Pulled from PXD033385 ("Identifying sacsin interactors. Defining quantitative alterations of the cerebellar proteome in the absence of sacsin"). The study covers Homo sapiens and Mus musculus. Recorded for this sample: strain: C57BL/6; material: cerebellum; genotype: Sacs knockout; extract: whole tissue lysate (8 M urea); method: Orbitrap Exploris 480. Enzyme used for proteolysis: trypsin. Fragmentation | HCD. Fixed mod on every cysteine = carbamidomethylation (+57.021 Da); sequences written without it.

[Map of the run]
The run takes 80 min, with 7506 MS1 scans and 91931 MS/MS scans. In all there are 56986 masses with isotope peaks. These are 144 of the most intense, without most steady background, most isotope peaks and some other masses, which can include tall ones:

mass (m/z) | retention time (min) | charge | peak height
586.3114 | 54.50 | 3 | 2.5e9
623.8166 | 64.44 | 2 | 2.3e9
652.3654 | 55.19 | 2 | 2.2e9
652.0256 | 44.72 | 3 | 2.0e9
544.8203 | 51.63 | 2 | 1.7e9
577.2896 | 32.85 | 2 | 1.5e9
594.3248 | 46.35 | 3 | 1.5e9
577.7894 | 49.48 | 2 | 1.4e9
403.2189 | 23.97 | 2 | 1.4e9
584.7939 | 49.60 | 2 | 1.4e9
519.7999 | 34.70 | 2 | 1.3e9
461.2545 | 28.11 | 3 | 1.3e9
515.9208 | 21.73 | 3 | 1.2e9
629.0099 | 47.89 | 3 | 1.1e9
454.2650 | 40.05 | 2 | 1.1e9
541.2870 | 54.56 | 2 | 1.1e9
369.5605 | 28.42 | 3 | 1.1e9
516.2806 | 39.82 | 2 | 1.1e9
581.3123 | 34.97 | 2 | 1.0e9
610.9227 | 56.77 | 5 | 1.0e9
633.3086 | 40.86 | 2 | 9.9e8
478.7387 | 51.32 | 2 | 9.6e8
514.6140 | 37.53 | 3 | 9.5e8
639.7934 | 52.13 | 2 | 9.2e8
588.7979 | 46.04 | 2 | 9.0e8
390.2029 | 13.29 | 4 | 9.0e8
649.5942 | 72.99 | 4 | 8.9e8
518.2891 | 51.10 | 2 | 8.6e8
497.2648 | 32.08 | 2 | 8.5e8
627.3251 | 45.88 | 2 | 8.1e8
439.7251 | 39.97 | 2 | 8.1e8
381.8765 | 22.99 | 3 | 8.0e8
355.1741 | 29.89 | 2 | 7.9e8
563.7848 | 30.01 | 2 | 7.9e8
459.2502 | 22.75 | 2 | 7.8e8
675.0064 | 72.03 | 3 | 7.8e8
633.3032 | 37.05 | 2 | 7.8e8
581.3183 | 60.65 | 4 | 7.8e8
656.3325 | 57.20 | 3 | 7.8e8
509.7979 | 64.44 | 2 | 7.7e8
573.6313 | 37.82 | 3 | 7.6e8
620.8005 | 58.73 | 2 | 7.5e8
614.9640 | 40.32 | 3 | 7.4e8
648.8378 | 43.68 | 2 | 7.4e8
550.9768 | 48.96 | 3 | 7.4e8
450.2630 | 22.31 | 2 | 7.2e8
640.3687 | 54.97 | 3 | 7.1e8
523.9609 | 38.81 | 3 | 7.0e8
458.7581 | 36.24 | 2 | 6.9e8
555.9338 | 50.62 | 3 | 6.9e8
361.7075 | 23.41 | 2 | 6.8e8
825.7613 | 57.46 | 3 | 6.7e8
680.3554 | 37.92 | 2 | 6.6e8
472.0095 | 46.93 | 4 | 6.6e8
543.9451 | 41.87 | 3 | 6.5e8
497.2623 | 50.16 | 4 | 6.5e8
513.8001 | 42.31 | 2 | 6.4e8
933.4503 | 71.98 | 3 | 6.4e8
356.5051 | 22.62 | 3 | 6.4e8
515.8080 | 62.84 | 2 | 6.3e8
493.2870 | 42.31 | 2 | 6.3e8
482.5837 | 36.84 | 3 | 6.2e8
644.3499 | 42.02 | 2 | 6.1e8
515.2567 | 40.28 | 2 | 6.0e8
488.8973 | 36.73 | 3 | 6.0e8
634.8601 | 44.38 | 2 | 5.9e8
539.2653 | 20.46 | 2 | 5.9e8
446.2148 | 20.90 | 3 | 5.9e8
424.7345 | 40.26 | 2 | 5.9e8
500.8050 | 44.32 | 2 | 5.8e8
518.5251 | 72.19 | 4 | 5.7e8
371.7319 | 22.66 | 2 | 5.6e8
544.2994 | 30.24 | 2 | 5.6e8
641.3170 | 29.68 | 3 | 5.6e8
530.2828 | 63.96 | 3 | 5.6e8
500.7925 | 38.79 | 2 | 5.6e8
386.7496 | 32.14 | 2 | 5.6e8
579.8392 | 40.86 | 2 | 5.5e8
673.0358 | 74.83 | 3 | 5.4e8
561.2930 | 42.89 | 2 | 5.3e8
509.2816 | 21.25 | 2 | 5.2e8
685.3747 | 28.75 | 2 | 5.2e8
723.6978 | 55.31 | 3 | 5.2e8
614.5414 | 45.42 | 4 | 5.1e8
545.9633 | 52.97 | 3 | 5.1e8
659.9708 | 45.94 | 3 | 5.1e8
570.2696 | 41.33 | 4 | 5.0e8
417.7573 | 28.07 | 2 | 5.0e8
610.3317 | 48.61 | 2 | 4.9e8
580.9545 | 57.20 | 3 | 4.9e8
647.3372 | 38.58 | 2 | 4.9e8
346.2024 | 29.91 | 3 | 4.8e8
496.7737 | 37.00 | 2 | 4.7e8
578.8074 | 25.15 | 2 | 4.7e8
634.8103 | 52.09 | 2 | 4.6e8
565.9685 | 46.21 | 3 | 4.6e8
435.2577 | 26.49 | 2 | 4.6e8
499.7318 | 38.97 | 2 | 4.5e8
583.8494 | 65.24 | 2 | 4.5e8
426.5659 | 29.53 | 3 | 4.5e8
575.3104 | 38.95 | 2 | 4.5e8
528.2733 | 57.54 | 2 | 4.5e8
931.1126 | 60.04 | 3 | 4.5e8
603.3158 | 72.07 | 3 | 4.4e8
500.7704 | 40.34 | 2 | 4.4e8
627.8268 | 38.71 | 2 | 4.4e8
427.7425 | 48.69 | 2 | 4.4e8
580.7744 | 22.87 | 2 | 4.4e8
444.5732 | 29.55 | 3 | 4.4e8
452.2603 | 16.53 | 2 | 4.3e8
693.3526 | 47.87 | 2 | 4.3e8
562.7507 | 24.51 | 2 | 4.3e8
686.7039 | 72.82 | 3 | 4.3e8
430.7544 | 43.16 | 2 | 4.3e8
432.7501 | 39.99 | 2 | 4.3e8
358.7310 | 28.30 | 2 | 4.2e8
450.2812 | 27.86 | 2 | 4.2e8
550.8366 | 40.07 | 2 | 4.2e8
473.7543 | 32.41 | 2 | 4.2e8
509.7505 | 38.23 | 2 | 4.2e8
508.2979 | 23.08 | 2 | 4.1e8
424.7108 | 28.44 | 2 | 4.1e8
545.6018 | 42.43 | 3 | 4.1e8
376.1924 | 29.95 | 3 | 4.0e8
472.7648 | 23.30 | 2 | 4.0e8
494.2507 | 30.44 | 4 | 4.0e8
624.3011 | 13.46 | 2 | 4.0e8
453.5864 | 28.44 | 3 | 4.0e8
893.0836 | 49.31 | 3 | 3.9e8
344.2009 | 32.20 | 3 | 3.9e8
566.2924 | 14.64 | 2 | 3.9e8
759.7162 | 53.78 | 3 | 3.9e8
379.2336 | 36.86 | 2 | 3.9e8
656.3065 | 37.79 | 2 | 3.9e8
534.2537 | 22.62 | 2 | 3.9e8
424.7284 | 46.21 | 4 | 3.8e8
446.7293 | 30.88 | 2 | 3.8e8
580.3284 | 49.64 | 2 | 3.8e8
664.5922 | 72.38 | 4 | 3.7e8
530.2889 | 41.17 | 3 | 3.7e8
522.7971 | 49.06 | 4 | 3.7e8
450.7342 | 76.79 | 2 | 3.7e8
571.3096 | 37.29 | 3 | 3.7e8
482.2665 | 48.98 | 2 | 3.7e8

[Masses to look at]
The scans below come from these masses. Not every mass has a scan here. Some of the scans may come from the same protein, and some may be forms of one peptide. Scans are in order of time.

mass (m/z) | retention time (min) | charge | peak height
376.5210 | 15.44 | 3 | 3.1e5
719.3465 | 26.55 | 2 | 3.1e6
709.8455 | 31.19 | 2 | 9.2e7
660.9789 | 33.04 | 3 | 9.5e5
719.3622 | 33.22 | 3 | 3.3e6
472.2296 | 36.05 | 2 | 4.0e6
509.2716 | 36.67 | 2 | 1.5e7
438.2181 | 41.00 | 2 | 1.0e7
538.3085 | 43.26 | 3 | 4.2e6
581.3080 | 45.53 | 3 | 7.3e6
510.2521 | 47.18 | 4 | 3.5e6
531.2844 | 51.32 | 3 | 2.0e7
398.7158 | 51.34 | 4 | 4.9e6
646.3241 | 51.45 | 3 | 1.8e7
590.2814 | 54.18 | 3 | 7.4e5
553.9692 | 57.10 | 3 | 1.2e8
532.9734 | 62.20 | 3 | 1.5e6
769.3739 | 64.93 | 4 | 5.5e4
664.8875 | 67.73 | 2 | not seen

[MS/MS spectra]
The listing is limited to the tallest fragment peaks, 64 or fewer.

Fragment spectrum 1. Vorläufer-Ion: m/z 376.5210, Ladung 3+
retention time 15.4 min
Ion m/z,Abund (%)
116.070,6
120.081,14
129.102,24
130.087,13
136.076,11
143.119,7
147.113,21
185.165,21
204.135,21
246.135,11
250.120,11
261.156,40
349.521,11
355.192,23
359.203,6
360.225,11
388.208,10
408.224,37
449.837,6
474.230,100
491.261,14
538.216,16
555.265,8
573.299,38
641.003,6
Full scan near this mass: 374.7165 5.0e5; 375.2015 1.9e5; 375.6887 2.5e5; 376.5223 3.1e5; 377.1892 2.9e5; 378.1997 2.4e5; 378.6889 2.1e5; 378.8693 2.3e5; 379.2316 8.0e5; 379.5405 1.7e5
Labelled peaks:
147.113 y1
204.135 y2
261.156 y3
408.224 y4
555.265 y5
359.203 b3
474.230 b4
573.299 b5
129.102 y1-H2O
130.087 y1-NH3
491.261 y5-CH4SO
355.192 p-CH4SO^3
120.081 immonium F
Candidates:
1. RTTDVM[+15.9949]FGGK	0.99
From: S-adenosylhomocysteine hydrolase-like protein 1 (Ahcyl1, Q80SW1)

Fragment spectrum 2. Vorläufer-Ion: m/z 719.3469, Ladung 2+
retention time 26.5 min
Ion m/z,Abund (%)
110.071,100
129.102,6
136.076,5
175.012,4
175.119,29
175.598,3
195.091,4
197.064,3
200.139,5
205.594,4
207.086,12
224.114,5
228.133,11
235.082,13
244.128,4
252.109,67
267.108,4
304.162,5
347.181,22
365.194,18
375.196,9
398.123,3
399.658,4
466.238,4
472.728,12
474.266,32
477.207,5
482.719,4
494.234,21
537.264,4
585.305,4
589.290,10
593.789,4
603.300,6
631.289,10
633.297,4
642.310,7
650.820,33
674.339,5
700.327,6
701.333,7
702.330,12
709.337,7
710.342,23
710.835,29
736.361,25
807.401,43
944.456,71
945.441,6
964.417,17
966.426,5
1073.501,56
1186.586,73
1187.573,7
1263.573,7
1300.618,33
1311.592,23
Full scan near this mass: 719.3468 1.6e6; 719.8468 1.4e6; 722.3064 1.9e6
Labelled peaks:
175.119 y1
304.162 y2
375.196 y3
474.266 y4
589.290 y5
736.361 y6
807.401 y7
944.456 y8
472.728 y8^2
1073.501 y9
537.264 y9^2
1186.586 y10
593.789 y10^2
1300.618 y11
650.820 y11^2
252.109 b2
365.194 b3
494.234 b4
631.289 b5
702.330 b6
964.417 b8
482.719 b8^2
1263.573 b11
642.310 y11-NH3^2
235.082 b2-NH3
347.181 b3-H2O
477.207 b4-NH3
224.114 a2
466.238 a4
603.300 a5
674.339 a6
710.342 p-H2O^2
710.835 p-NH3^2
200.139 internal NL-CO
228.133 internal NL
267.108 internal EH
110.071 immonium H
Candidates:
1. HNLEHAFDVAER	0.99
From: Spectrin beta chain, erythrocytic (Sptb, P15508)

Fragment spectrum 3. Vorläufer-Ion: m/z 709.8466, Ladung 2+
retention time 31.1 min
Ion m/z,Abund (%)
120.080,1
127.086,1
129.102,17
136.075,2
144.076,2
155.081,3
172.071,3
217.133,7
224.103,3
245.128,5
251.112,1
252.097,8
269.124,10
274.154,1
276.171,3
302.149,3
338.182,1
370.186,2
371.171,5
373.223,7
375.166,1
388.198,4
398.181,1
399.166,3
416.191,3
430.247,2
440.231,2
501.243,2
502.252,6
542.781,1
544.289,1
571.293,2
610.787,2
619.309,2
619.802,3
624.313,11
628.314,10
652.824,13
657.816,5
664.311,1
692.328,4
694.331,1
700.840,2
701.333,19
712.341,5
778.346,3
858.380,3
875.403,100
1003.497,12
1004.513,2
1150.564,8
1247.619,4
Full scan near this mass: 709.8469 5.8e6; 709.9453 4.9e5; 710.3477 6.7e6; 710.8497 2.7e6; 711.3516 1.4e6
Labelled peaks:
338.182 y2
501.243 y3
664.311 y4
778.346 y5
875.403 y6
1003.497 y7
502.252 y7^2
1150.564 y8
1247.619 y9
624.313 y9^2
652.824 y10^2
172.071 b2
269.124 b3
416.191 b4
544.289 b5
619.309 b10^2
858.380 y6-NH3
251.112 b3-H2O
252.097 b3-NH3
398.181 b4-H2O
399.166 b4-NH3
144.076 a2
388.198 a4
700.840 p-H2O^2
701.333 p-NH3^2
127.086 internal GP-CO
155.081 internal GP
217.133 internal PF-CO
245.128 internal PF
276.171 internal FK
302.149 internal GPF
373.223 internal PFK
375.166 internal PNY
430.247 internal GPFK
694.331 internal PNYYR
120.080 immonium F
136.075 immonium Y
Candidates:
1. NGPFKPNYYRY	0.99
From: S-adenosylhomocysteine hydrolase-like protein 1 (Ahcyl1, Q80SW1) (or a close relative)

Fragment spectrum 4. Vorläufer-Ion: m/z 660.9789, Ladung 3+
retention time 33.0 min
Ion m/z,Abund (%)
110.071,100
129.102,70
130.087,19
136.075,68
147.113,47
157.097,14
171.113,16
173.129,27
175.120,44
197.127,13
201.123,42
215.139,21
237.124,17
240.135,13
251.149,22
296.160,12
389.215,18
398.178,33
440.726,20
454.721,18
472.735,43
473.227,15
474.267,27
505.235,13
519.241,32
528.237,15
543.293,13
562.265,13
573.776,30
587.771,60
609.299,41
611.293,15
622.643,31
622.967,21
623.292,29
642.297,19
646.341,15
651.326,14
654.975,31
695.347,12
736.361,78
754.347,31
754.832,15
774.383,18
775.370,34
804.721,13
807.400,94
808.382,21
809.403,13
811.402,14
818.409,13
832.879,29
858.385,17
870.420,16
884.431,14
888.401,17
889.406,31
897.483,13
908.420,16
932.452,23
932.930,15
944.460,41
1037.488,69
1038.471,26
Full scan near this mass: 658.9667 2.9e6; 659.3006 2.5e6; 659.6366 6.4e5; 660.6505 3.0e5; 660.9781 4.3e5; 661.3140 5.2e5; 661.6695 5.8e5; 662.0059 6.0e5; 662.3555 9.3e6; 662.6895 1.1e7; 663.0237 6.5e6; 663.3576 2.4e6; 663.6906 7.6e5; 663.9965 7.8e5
Compared with scan 2, the neutral mass is about 543.24 Da heavier. Recurring here: that scan's y1, y4, y6, y7, y8 and y8^2. Shifted by that mass, divided by the ion's charge: that scan's b3 to 908.420 (b8 here), b4 to 1037.488 (b9 here), b8^2 to 754.347 (b13^2 here).
Labelled peaks:
175.120 y1
474.267 y4
736.361 y6
807.400 y7
944.460 y8
472.735 y8^2
622.643 y16^3
398.178 b7^2
908.420 b8
454.721 b8^2
1037.488 b9
519.241 b9^2
587.771 b10^2
623.292 b11^2
754.347 b13^2
642.297 y11-NH3^2
654.975 p-H2O^3
171.113 internal VA
110.071 immonium H
Candidates:
1. DSNARHNLEHAFDVAER	0.90
From: Spectrin beta chain, erythrocytic (Sptb, P15508)

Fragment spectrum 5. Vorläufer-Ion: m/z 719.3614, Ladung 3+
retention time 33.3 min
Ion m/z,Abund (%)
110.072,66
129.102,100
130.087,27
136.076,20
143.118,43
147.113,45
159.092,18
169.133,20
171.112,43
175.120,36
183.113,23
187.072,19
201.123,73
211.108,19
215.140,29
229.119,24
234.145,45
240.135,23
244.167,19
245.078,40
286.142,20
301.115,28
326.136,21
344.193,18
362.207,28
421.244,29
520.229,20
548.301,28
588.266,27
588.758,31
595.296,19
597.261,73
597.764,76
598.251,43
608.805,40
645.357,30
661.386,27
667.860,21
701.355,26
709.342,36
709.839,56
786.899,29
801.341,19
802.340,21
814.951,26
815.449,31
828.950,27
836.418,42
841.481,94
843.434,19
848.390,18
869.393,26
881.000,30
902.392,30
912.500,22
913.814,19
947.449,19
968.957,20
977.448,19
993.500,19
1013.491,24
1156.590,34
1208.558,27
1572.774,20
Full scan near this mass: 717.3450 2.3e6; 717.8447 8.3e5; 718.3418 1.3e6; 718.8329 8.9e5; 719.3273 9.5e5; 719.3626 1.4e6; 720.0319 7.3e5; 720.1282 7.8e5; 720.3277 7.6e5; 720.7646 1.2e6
Labelled peaks:
147.113 y1
244.167 y2
645.357 y6
841.481 y8
421.244 y8^2
912.500 y9
1156.590 y11
1572.774 y15
786.899 y15^2
843.434 y16^2
993.500 y19^2
171.112 b2
286.142 b3
129.102 y1-H2O
130.087 y1-NH3
143.118 a2
301.115 internal DGQ
Candidates:
1. VADGQISTEVS[+27.9949]EAPVASDKPK	0.80
2. something unlisted	0.20
From: Sodium- and chloride-dependent GABA transporter 1 (Slc6a1, P31648), if the peptide is right

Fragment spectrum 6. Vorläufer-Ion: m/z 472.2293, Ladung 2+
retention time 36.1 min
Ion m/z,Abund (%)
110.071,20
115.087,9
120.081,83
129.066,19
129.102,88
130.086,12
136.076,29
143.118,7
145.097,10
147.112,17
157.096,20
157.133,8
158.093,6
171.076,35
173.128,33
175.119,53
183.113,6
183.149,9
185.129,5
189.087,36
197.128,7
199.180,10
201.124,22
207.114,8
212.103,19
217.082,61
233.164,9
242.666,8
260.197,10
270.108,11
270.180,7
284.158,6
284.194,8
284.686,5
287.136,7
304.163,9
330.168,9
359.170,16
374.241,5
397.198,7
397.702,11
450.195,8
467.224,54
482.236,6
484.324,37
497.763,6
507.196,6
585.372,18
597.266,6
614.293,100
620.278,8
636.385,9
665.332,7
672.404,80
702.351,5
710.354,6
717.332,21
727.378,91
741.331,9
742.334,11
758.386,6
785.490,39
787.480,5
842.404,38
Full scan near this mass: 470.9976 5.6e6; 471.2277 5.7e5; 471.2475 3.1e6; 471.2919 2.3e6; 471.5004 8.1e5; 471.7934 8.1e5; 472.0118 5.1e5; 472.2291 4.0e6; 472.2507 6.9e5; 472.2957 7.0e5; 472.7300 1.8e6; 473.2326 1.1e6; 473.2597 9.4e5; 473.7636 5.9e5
Labelled peaks:
175.119 y1
304.163 y2
467.224 y3
614.293 y4
727.378 y5
842.404 y6
217.082 b2
330.168 b3
158.093 y1-NH3
287.136 y2-NH3
450.195 y3-NH3
597.266 y4-NH3
710.354 y5-NH3
189.087 a2
120.081 immonium F
136.076 immonium Y
Candidates:
1. TDLFYER	0.99
From: PHD finger-like domain-containing protein 5A (Phf5a, P83870)

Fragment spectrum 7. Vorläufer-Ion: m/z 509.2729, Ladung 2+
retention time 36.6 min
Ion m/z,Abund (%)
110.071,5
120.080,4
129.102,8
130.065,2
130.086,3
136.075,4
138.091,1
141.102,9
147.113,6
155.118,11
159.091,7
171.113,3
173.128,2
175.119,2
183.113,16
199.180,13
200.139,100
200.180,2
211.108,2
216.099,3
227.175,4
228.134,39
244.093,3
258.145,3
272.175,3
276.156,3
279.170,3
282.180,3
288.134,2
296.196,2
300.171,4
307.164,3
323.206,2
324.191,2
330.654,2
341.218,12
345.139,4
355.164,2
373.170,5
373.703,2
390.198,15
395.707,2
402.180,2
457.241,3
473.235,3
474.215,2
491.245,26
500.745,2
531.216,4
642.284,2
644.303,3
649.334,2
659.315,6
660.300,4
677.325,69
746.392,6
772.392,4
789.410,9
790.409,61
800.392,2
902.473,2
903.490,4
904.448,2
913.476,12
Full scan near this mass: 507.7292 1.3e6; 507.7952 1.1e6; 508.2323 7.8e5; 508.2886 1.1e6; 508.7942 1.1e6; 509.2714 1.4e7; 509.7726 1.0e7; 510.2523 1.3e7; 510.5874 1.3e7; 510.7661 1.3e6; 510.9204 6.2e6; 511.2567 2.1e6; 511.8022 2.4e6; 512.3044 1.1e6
Labelled peaks:
147.113 y1
276.156 y2
390.198 y3
491.245 y4
677.325 y5
790.409 y6
395.707 y6^2
903.490 y7
228.134 b2
341.218 b3
129.102 y1-H2O
130.086 y1-NH3
258.145 y2-H2O
373.170 y3-NH3
473.235 y4-H2O
474.215 y4-NH3
659.315 y5-H2O
660.300 y5-NH3
330.654 y5-NH3^2
772.392 y6-H2O
211.108 b2-NH3
323.206 b3-H2O
324.191 b3-NH3
200.139 a2
199.180 internal LI-CO
216.099 internal TN
227.175 internal LI
244.093 internal NE
272.175 internal IW-CO
288.134 internal WT
300.171 internal IW
345.139 internal TNE
402.180 internal WTN
531.216 internal WTNE
159.091 immonium W
Candidates:
1. NLIWTNEK	0.99
From: Synaptotagmin-12 (Syt12, Q920N7)

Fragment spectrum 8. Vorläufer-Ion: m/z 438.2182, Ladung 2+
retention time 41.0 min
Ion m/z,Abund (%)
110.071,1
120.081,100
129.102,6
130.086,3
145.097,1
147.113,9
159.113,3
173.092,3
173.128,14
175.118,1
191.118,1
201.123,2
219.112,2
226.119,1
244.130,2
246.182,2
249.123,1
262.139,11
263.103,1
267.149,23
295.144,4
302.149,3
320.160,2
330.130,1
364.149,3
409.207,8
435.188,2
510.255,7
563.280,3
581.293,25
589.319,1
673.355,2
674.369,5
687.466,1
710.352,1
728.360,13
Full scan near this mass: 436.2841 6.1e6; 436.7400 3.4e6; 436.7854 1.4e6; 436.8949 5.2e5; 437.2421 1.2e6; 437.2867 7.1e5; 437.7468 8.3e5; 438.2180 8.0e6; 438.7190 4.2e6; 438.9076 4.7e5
Labelled peaks:
147.113 y1
262.139 y2
409.207 y3
510.255 y4
581.293 y5
728.360 y6
295.144 b2
129.102 y1-H2O
130.086 y1-NH3
244.130 y2-H2O
563.280 y5-H2O
710.352 y6-H2O
267.149 a2
145.097 internal AT-CO
173.092 internal AT
191.118 internal FA-CO
219.112 internal FA
249.123 internal TF
263.103 internal FD
302.149 internal FAT-H2O
320.160 internal FAT
364.149 internal TFD
435.188 internal ATFD
120.081 immonium F
Candidates:
1. FFATFDK	0.99
From: Calsequestrin-2 (Casq2, O09161)

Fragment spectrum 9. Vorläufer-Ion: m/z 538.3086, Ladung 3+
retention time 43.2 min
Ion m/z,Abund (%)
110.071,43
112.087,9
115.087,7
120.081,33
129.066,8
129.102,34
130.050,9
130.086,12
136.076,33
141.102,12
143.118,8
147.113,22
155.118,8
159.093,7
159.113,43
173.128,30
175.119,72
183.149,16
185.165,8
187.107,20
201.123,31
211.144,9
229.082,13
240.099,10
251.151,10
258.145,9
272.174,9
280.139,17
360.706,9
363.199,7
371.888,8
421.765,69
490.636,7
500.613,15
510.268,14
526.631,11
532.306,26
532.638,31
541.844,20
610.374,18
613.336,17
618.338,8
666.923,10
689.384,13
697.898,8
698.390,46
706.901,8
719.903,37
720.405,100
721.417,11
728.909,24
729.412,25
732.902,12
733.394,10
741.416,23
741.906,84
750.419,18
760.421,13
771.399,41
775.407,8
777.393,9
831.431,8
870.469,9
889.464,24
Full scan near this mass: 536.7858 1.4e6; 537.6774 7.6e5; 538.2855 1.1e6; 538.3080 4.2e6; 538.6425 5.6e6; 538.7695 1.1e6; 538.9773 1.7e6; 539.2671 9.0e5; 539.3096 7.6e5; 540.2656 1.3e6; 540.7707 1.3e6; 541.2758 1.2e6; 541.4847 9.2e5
Labelled peaks:
175.119 y1
421.765 y7^2
706.901 y12^2
750.419 y13^2
500.613 y13^3
201.123 b2
258.145 b3
771.399 b7
870.469 b8
719.903 b13^2
613.336 y5-NH3
697.898 y12-H2O^2
698.390 y12-NH3^2
741.416 y13-H2O^2
741.906 y13-NH3^2
173.128 a2
532.306 p-H2O^3
532.638 p-NH3^3
112.087 immonium R-NH3
Candidates:
1. LSGLERDVLAIRDR	0.90
From: Spectrin beta chain, erythrocytic (Sptb, P15508)

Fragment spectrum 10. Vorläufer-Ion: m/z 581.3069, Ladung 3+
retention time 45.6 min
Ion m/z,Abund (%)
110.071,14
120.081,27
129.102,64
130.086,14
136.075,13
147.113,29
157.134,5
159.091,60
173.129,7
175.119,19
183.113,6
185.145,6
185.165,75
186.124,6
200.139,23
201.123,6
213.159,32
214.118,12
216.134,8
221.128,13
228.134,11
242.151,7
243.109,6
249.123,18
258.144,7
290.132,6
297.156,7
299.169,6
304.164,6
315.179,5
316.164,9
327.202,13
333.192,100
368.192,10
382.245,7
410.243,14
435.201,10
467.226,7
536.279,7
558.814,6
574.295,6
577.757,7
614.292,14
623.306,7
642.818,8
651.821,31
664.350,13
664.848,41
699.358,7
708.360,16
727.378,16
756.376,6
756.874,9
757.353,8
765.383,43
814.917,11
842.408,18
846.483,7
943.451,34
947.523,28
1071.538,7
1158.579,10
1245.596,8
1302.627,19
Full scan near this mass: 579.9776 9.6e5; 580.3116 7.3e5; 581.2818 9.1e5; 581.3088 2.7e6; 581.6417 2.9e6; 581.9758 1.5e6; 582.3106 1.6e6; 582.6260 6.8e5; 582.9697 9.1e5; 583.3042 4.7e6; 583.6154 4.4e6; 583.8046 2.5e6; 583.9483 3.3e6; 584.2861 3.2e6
Relative to scan 6, this peptide measures about 798.45 Da heavier. Shared peaks include scan 6's y1, y2, y3, y4, y5 and y6.
Labelled peaks:
175.119 y1
304.164 y2
467.226 y3
614.292 y4
727.378 y5
842.408 y6
943.451 y7
1071.538 y8
536.279 y8^2
1158.579 y9
623.306 y10^2
1302.627 y11
651.821 y11^2
708.360 y12^2
765.383 y13^2
814.917 y14^2
213.159 b2
327.202 b3
642.818 y11-H2O^2
699.358 y12-H2O^2
756.376 y13-H2O^2
756.874 y13-NH3^2
185.165 a2
186.124 internal VN-CO
200.139 internal NL-CO
214.118 internal VN
216.134 internal SK
228.134 internal NL
258.144 internal LGS
120.081 immonium F
136.075 immonium Y
Candidates:
1. IVNLGSSKTDLFYER	0.99
From: PHD finger-like domain-containing protein 5A (Phf5a, P83870)

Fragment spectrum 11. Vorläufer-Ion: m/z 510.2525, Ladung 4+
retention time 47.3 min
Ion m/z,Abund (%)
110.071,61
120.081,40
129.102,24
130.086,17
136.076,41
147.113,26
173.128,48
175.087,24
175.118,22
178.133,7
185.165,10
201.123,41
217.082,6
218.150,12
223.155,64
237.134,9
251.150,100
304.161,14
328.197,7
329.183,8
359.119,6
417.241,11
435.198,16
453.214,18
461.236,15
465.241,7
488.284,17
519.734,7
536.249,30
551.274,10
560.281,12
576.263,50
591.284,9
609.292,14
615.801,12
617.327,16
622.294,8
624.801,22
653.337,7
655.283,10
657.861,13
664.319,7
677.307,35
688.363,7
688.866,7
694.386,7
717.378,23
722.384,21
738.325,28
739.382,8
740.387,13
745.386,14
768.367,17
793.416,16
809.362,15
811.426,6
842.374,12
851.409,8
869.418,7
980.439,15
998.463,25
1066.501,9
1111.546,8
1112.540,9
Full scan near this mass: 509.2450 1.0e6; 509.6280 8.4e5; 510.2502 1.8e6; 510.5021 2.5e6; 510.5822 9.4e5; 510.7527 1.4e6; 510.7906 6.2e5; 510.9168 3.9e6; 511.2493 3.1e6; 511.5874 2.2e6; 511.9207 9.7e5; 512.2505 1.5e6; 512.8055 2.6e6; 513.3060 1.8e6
Labelled peaks:
147.113 y1
218.150 y2
461.236 y4
576.263 y5
677.307 y6
251.150 b2
768.367 b7
453.214 b8^2
560.281 b10^2
624.801 b11^2
129.102 y1-H2O
130.086 y1-NH3
201.123 y2-NH3
328.197 y3-H2O
329.183 y3-NH3
551.274 b10-H2O^2
615.801 b11-H2O^2
223.155 a2
217.082 internal TD
359.119 internal DDQ
655.283 internal PSFDAH
110.071 immonium H
120.081 immonium F
Candidates:
1. HLPSFDAHLTELTDDQAK	0.99
From: S-adenosylhomocysteine hydrolase-like protein 1 (Ahcyl1, Q80SW1)

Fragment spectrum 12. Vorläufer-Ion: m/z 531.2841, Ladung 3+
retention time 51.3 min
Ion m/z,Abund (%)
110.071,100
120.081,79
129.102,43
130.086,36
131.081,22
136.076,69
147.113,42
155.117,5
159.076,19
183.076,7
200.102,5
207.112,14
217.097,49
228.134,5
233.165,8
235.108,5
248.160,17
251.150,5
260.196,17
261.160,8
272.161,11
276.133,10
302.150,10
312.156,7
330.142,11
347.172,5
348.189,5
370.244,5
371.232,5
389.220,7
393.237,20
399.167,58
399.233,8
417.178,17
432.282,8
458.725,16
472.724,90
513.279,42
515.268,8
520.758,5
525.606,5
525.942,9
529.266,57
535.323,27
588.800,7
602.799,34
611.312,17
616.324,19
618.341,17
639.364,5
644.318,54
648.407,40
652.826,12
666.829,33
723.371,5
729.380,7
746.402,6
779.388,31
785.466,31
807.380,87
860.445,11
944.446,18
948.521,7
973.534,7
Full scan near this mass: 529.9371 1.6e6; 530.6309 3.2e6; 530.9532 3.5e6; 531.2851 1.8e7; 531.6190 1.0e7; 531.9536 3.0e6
Labelled peaks:
147.113 y1
260.196 y2
535.323 y4
648.407 y5
785.466 y6
393.237 y6^2
948.521 y7
399.233 b3
513.279 b4
644.318 b5
807.380 b6
944.446 b7
472.724 b7^2
529.266 b8^2
602.799 b9^2
666.829 b10^2
723.371 b11^2
129.102 y1-H2O
130.086 y1-NH3
370.244 y3-H2O
371.232 y3-NH3
588.800 y9-NH3^2
652.826 y10-H2O^2
520.758 b8-NH3^2
616.324 a5
779.388 a6
525.606 p-NH3^3
233.165 internal LF-CO
251.150 internal HL
261.160 internal LF
276.133 internal FQ
389.220 internal LFQ
110.071 immonium H
120.081 immonium F
136.076 immonium Y
Candidates:
1. RLENMYHLFQLK	0.99
From: Spectrin beta chain, erythrocytic (Sptb, P15508)

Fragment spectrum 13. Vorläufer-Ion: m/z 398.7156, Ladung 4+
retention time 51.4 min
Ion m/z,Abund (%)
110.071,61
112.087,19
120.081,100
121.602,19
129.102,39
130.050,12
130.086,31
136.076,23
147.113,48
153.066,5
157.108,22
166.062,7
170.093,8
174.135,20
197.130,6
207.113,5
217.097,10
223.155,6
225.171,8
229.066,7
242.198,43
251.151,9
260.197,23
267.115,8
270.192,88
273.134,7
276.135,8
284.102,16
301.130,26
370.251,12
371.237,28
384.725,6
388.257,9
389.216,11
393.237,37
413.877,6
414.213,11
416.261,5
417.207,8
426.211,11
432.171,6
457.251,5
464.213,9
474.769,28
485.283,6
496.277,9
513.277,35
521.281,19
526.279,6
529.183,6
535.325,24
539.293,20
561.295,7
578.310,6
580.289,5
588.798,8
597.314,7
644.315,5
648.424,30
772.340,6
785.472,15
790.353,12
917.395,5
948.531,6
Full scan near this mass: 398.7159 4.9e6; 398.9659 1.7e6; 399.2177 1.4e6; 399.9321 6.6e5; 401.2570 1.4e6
Same neutral mass as scan 12, at another charge and at about the same time. The peaks in common include scan 12's b4, b5, y1, y2, y4, y6, y6^2 and y7.
Labelled peaks:
147.113 y1
260.197 y2
388.257 y3
535.325 y4
785.472 y6
393.237 y6^2
948.531 y7
474.769 y7^2
597.314 y9^2
270.192 b2
513.277 b4
644.315 b5
129.102 y1-H2O
130.086 y1-NH3
384.725 y6-NH3^2
588.798 y9-NH3^2
790.353 b6-NH3
464.213 b7-NH3^2
242.198 a2
371.237 a3
485.283 a4
223.155 internal HL-CO
251.151 internal HL
273.134 internal YH-CO
276.135 internal FQ
301.130 internal YH
389.216 internal LFQ
414.213 internal YHL
432.171 internal MYH
526.279 internal HLFQ
110.071 immonium H
112.087 immonium R-NH3
120.081 immonium F
136.076 immonium Y
Candidates:
1. RLENMYHLFQLK	0.99
From: Spectrin beta chain, erythrocytic (Sptb, P15508)

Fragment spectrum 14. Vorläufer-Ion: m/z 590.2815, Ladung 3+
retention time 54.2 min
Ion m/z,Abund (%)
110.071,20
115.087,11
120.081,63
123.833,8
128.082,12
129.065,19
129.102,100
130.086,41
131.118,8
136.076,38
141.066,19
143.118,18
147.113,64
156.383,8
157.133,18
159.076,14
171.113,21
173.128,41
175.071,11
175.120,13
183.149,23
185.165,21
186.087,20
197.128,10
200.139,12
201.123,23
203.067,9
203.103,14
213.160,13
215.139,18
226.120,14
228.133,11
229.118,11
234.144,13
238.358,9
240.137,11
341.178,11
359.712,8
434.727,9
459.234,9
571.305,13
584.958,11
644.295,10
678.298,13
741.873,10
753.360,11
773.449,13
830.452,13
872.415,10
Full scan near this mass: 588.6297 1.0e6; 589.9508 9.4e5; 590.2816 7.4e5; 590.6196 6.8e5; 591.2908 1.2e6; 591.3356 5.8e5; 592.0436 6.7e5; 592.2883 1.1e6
Labelled peaks: no ion series assigned
Candidates: none found

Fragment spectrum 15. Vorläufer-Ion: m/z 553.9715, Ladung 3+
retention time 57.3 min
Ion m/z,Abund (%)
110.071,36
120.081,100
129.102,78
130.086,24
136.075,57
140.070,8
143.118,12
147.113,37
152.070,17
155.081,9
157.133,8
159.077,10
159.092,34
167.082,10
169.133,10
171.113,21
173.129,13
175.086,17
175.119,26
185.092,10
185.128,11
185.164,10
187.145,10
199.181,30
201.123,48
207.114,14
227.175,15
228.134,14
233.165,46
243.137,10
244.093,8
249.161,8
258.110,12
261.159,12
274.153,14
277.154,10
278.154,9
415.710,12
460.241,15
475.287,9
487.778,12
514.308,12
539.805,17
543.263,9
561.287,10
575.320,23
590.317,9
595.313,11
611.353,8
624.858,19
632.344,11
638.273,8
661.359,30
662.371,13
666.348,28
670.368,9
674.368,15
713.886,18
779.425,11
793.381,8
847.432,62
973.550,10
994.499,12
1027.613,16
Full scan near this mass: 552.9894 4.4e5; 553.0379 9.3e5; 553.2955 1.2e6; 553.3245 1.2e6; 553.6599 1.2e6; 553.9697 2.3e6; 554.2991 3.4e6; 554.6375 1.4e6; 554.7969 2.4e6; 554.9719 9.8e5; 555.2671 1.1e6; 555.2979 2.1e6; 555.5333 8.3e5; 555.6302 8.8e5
Labelled peaks: no ion series assigned
Candidates: unassigned

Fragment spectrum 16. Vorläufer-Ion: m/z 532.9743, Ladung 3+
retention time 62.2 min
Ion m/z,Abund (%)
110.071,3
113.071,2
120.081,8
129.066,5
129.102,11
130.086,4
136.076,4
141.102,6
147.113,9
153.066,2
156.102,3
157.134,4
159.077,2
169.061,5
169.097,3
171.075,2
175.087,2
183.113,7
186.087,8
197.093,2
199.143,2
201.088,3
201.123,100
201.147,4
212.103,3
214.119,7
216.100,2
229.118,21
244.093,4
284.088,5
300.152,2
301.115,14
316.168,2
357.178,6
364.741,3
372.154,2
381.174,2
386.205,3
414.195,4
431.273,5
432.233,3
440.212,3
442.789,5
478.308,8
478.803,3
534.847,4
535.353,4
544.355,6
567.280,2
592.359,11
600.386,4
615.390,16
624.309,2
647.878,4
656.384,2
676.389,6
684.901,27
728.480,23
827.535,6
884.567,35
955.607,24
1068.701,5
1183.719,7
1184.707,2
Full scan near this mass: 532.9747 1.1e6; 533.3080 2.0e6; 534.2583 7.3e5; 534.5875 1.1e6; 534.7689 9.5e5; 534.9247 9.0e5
Labelled peaks:
147.113 y1
431.273 y3
544.355 y4
615.390 y5
728.480 y6
364.741 y6^2
827.535 y7
884.567 y8
442.789 y8^2
955.607 y9
478.308 y9^2
1068.701 y10
534.847 y10^2
1183.719 y11
592.359 y11^2
656.384 y12^2
684.901 y13^2
229.118 b2
414.195 b4
129.102 y1-H2O
130.086 y1-NH3
647.878 y12-NH3^2
676.389 y13-NH3^2
624.309 b6-H2O
201.123 a2
386.205 a4
129.066 internal AG
186.087 internal GQ
244.093 internal QD
300.152 internal DLA
301.115 internal GQD
357.178 internal QDL
535.353 y10^2+i
Candidates:
1. DLGQDLAGVIAIQRK	0.99
From: Spectrin beta chain, erythrocytic (Sptb, P15508)

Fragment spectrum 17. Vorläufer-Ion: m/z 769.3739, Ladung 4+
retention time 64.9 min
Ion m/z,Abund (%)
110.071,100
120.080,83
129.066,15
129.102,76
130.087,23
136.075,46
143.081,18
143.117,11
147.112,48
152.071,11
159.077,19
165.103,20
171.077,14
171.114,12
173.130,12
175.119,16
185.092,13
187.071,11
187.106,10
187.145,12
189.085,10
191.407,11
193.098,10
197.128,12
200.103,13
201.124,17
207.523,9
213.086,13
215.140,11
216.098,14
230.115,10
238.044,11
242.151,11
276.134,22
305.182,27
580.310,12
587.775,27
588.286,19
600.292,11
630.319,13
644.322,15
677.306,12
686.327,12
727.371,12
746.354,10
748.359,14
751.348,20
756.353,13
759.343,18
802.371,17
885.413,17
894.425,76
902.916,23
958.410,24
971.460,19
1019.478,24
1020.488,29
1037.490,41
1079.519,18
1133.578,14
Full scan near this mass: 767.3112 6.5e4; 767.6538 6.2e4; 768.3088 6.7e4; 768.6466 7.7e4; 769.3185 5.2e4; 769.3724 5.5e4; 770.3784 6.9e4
Relative to scan 11, this peptide measures about 1036.49 Da heavier. The peaks in common include scan 11's y1 and y6. Moved by the same mass, divided by the ion's charge: scan 11's b8^2 to 971.460 (b17^2 here).
Labelled peaks:
147.112 y1
677.306 y6
1020.488 y9
1133.578 y10
802.371 y14^2
894.425 y16^2
1019.478 y18^2
1037.490 b9
587.775 b10^2
644.322 b11^2
902.916 b16^2
971.460 b17^2
129.102 y1-H2O
130.087 y1-NH3
201.124 y2-NH3
885.413 y16-H2O^2
727.371 b13-H2O^2
143.117 internal VA-CO
159.077 internal AS
171.114 internal VA
185.092 internal PS
187.071 internal DA
200.103 internal QA
110.071 immonium H
120.080 immonium F
136.075 immonium Y
Candidates:
1. KMDEYVASLHLPSFDAHLTELTDDQAK	0.90
From: S-adenosylhomocysteine hydrolase-like protein 1 (Ahcyl1, Q80SW1)

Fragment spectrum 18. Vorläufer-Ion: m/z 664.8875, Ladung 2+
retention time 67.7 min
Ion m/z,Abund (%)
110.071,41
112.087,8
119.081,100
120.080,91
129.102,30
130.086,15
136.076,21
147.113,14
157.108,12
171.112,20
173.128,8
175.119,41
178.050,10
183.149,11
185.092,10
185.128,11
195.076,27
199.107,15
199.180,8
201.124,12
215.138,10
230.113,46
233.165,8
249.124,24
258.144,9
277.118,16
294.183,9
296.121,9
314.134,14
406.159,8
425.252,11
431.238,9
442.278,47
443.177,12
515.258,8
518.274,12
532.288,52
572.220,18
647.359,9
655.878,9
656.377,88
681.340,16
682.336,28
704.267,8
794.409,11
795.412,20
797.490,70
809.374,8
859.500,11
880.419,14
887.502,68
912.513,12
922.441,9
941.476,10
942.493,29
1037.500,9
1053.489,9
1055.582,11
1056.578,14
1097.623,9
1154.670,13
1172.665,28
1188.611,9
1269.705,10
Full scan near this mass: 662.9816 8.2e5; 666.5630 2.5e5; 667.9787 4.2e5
Labelled peaks:
175.119 y1
442.278 y4
797.490 y7
912.513 y8
1172.665 y10
532.288 b4
887.502 b7
1097.623 b9
1154.670 b10
157.108 y1-H2O
425.252 y4-NH3
515.258 b4-NH3
859.500 a7
655.878 p-H2O^2
656.377 p-NH3^2
171.112 internal LG
112.087 immonium R-NH3
120.080 immonium F
Candidates:
1. RFLDLLEPLGR	0.99
From: Spectrin beta chain, erythrocytic (Sptb, P15508)

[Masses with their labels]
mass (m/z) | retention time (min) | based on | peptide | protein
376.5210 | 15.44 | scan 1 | RTTDVM[+15.9949]FGGK | Ahcyl1
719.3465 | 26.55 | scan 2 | HNLEHAFDVAER | Sptb
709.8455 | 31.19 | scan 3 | NGPFKPNYYRY | Ahcyl1 (or a close relative)
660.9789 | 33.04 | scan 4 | DSNARHNLEHAFDVAER | Sptb
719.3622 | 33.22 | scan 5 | VADGQISTEVS[+27.9949]EAPVASDKPK (uncertain) | Slc6a1, if the peptide is right
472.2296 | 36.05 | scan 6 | TDLFYER | Phf5a
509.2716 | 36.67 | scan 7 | NLIWTNEK | Syt12
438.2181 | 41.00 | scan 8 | FFATFDK | Casq2
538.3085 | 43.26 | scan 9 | LSGLERDVLAIRDR | Sptb
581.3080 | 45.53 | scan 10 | IVNLGSSKTDLFYER | Phf5a
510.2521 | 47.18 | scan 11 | HLPSFDAHLTELTDDQAK | Ahcyl1
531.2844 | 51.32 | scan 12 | RLENMYHLFQLK | Sptb
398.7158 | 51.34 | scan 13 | RLENMYHLFQLK | Sptb
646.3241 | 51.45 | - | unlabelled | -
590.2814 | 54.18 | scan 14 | unlabelled | -
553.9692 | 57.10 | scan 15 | unlabelled | -
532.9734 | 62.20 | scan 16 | DLGQDLAGVIAIQRK | Sptb
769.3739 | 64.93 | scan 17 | KMDEYVASLHLPSFDAHLTELTDDQAK | Ahcyl1
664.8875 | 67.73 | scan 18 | RFLDLLEPLGR | Sptb

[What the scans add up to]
- Scans 1, 3, 11 and 17: 4 peptides of S-adenosylhomocysteine hydrolase-like protein 1 (Ahcyl1, Q80SW1). These scans cover residues 303-312, 487-513 and 520-530 of its 530 residues. 1 of the peptides could also come from a close relative.
- Scans 2, 4, 9, 12, 13, 16 and 18: 6 peptides of Spectrin beta chain, erythrocytic (Sptb, P15508). These scans cover residues 227-243, 974-1002, 1451-1461 and 1677-1688 of its 2128 residues.
- Scans 6 and 10: 2 peptides of PHD finger-like domain-containing protein 5A (Phf5a, P83870). These scans cover residues 88-102 of its 110 residues.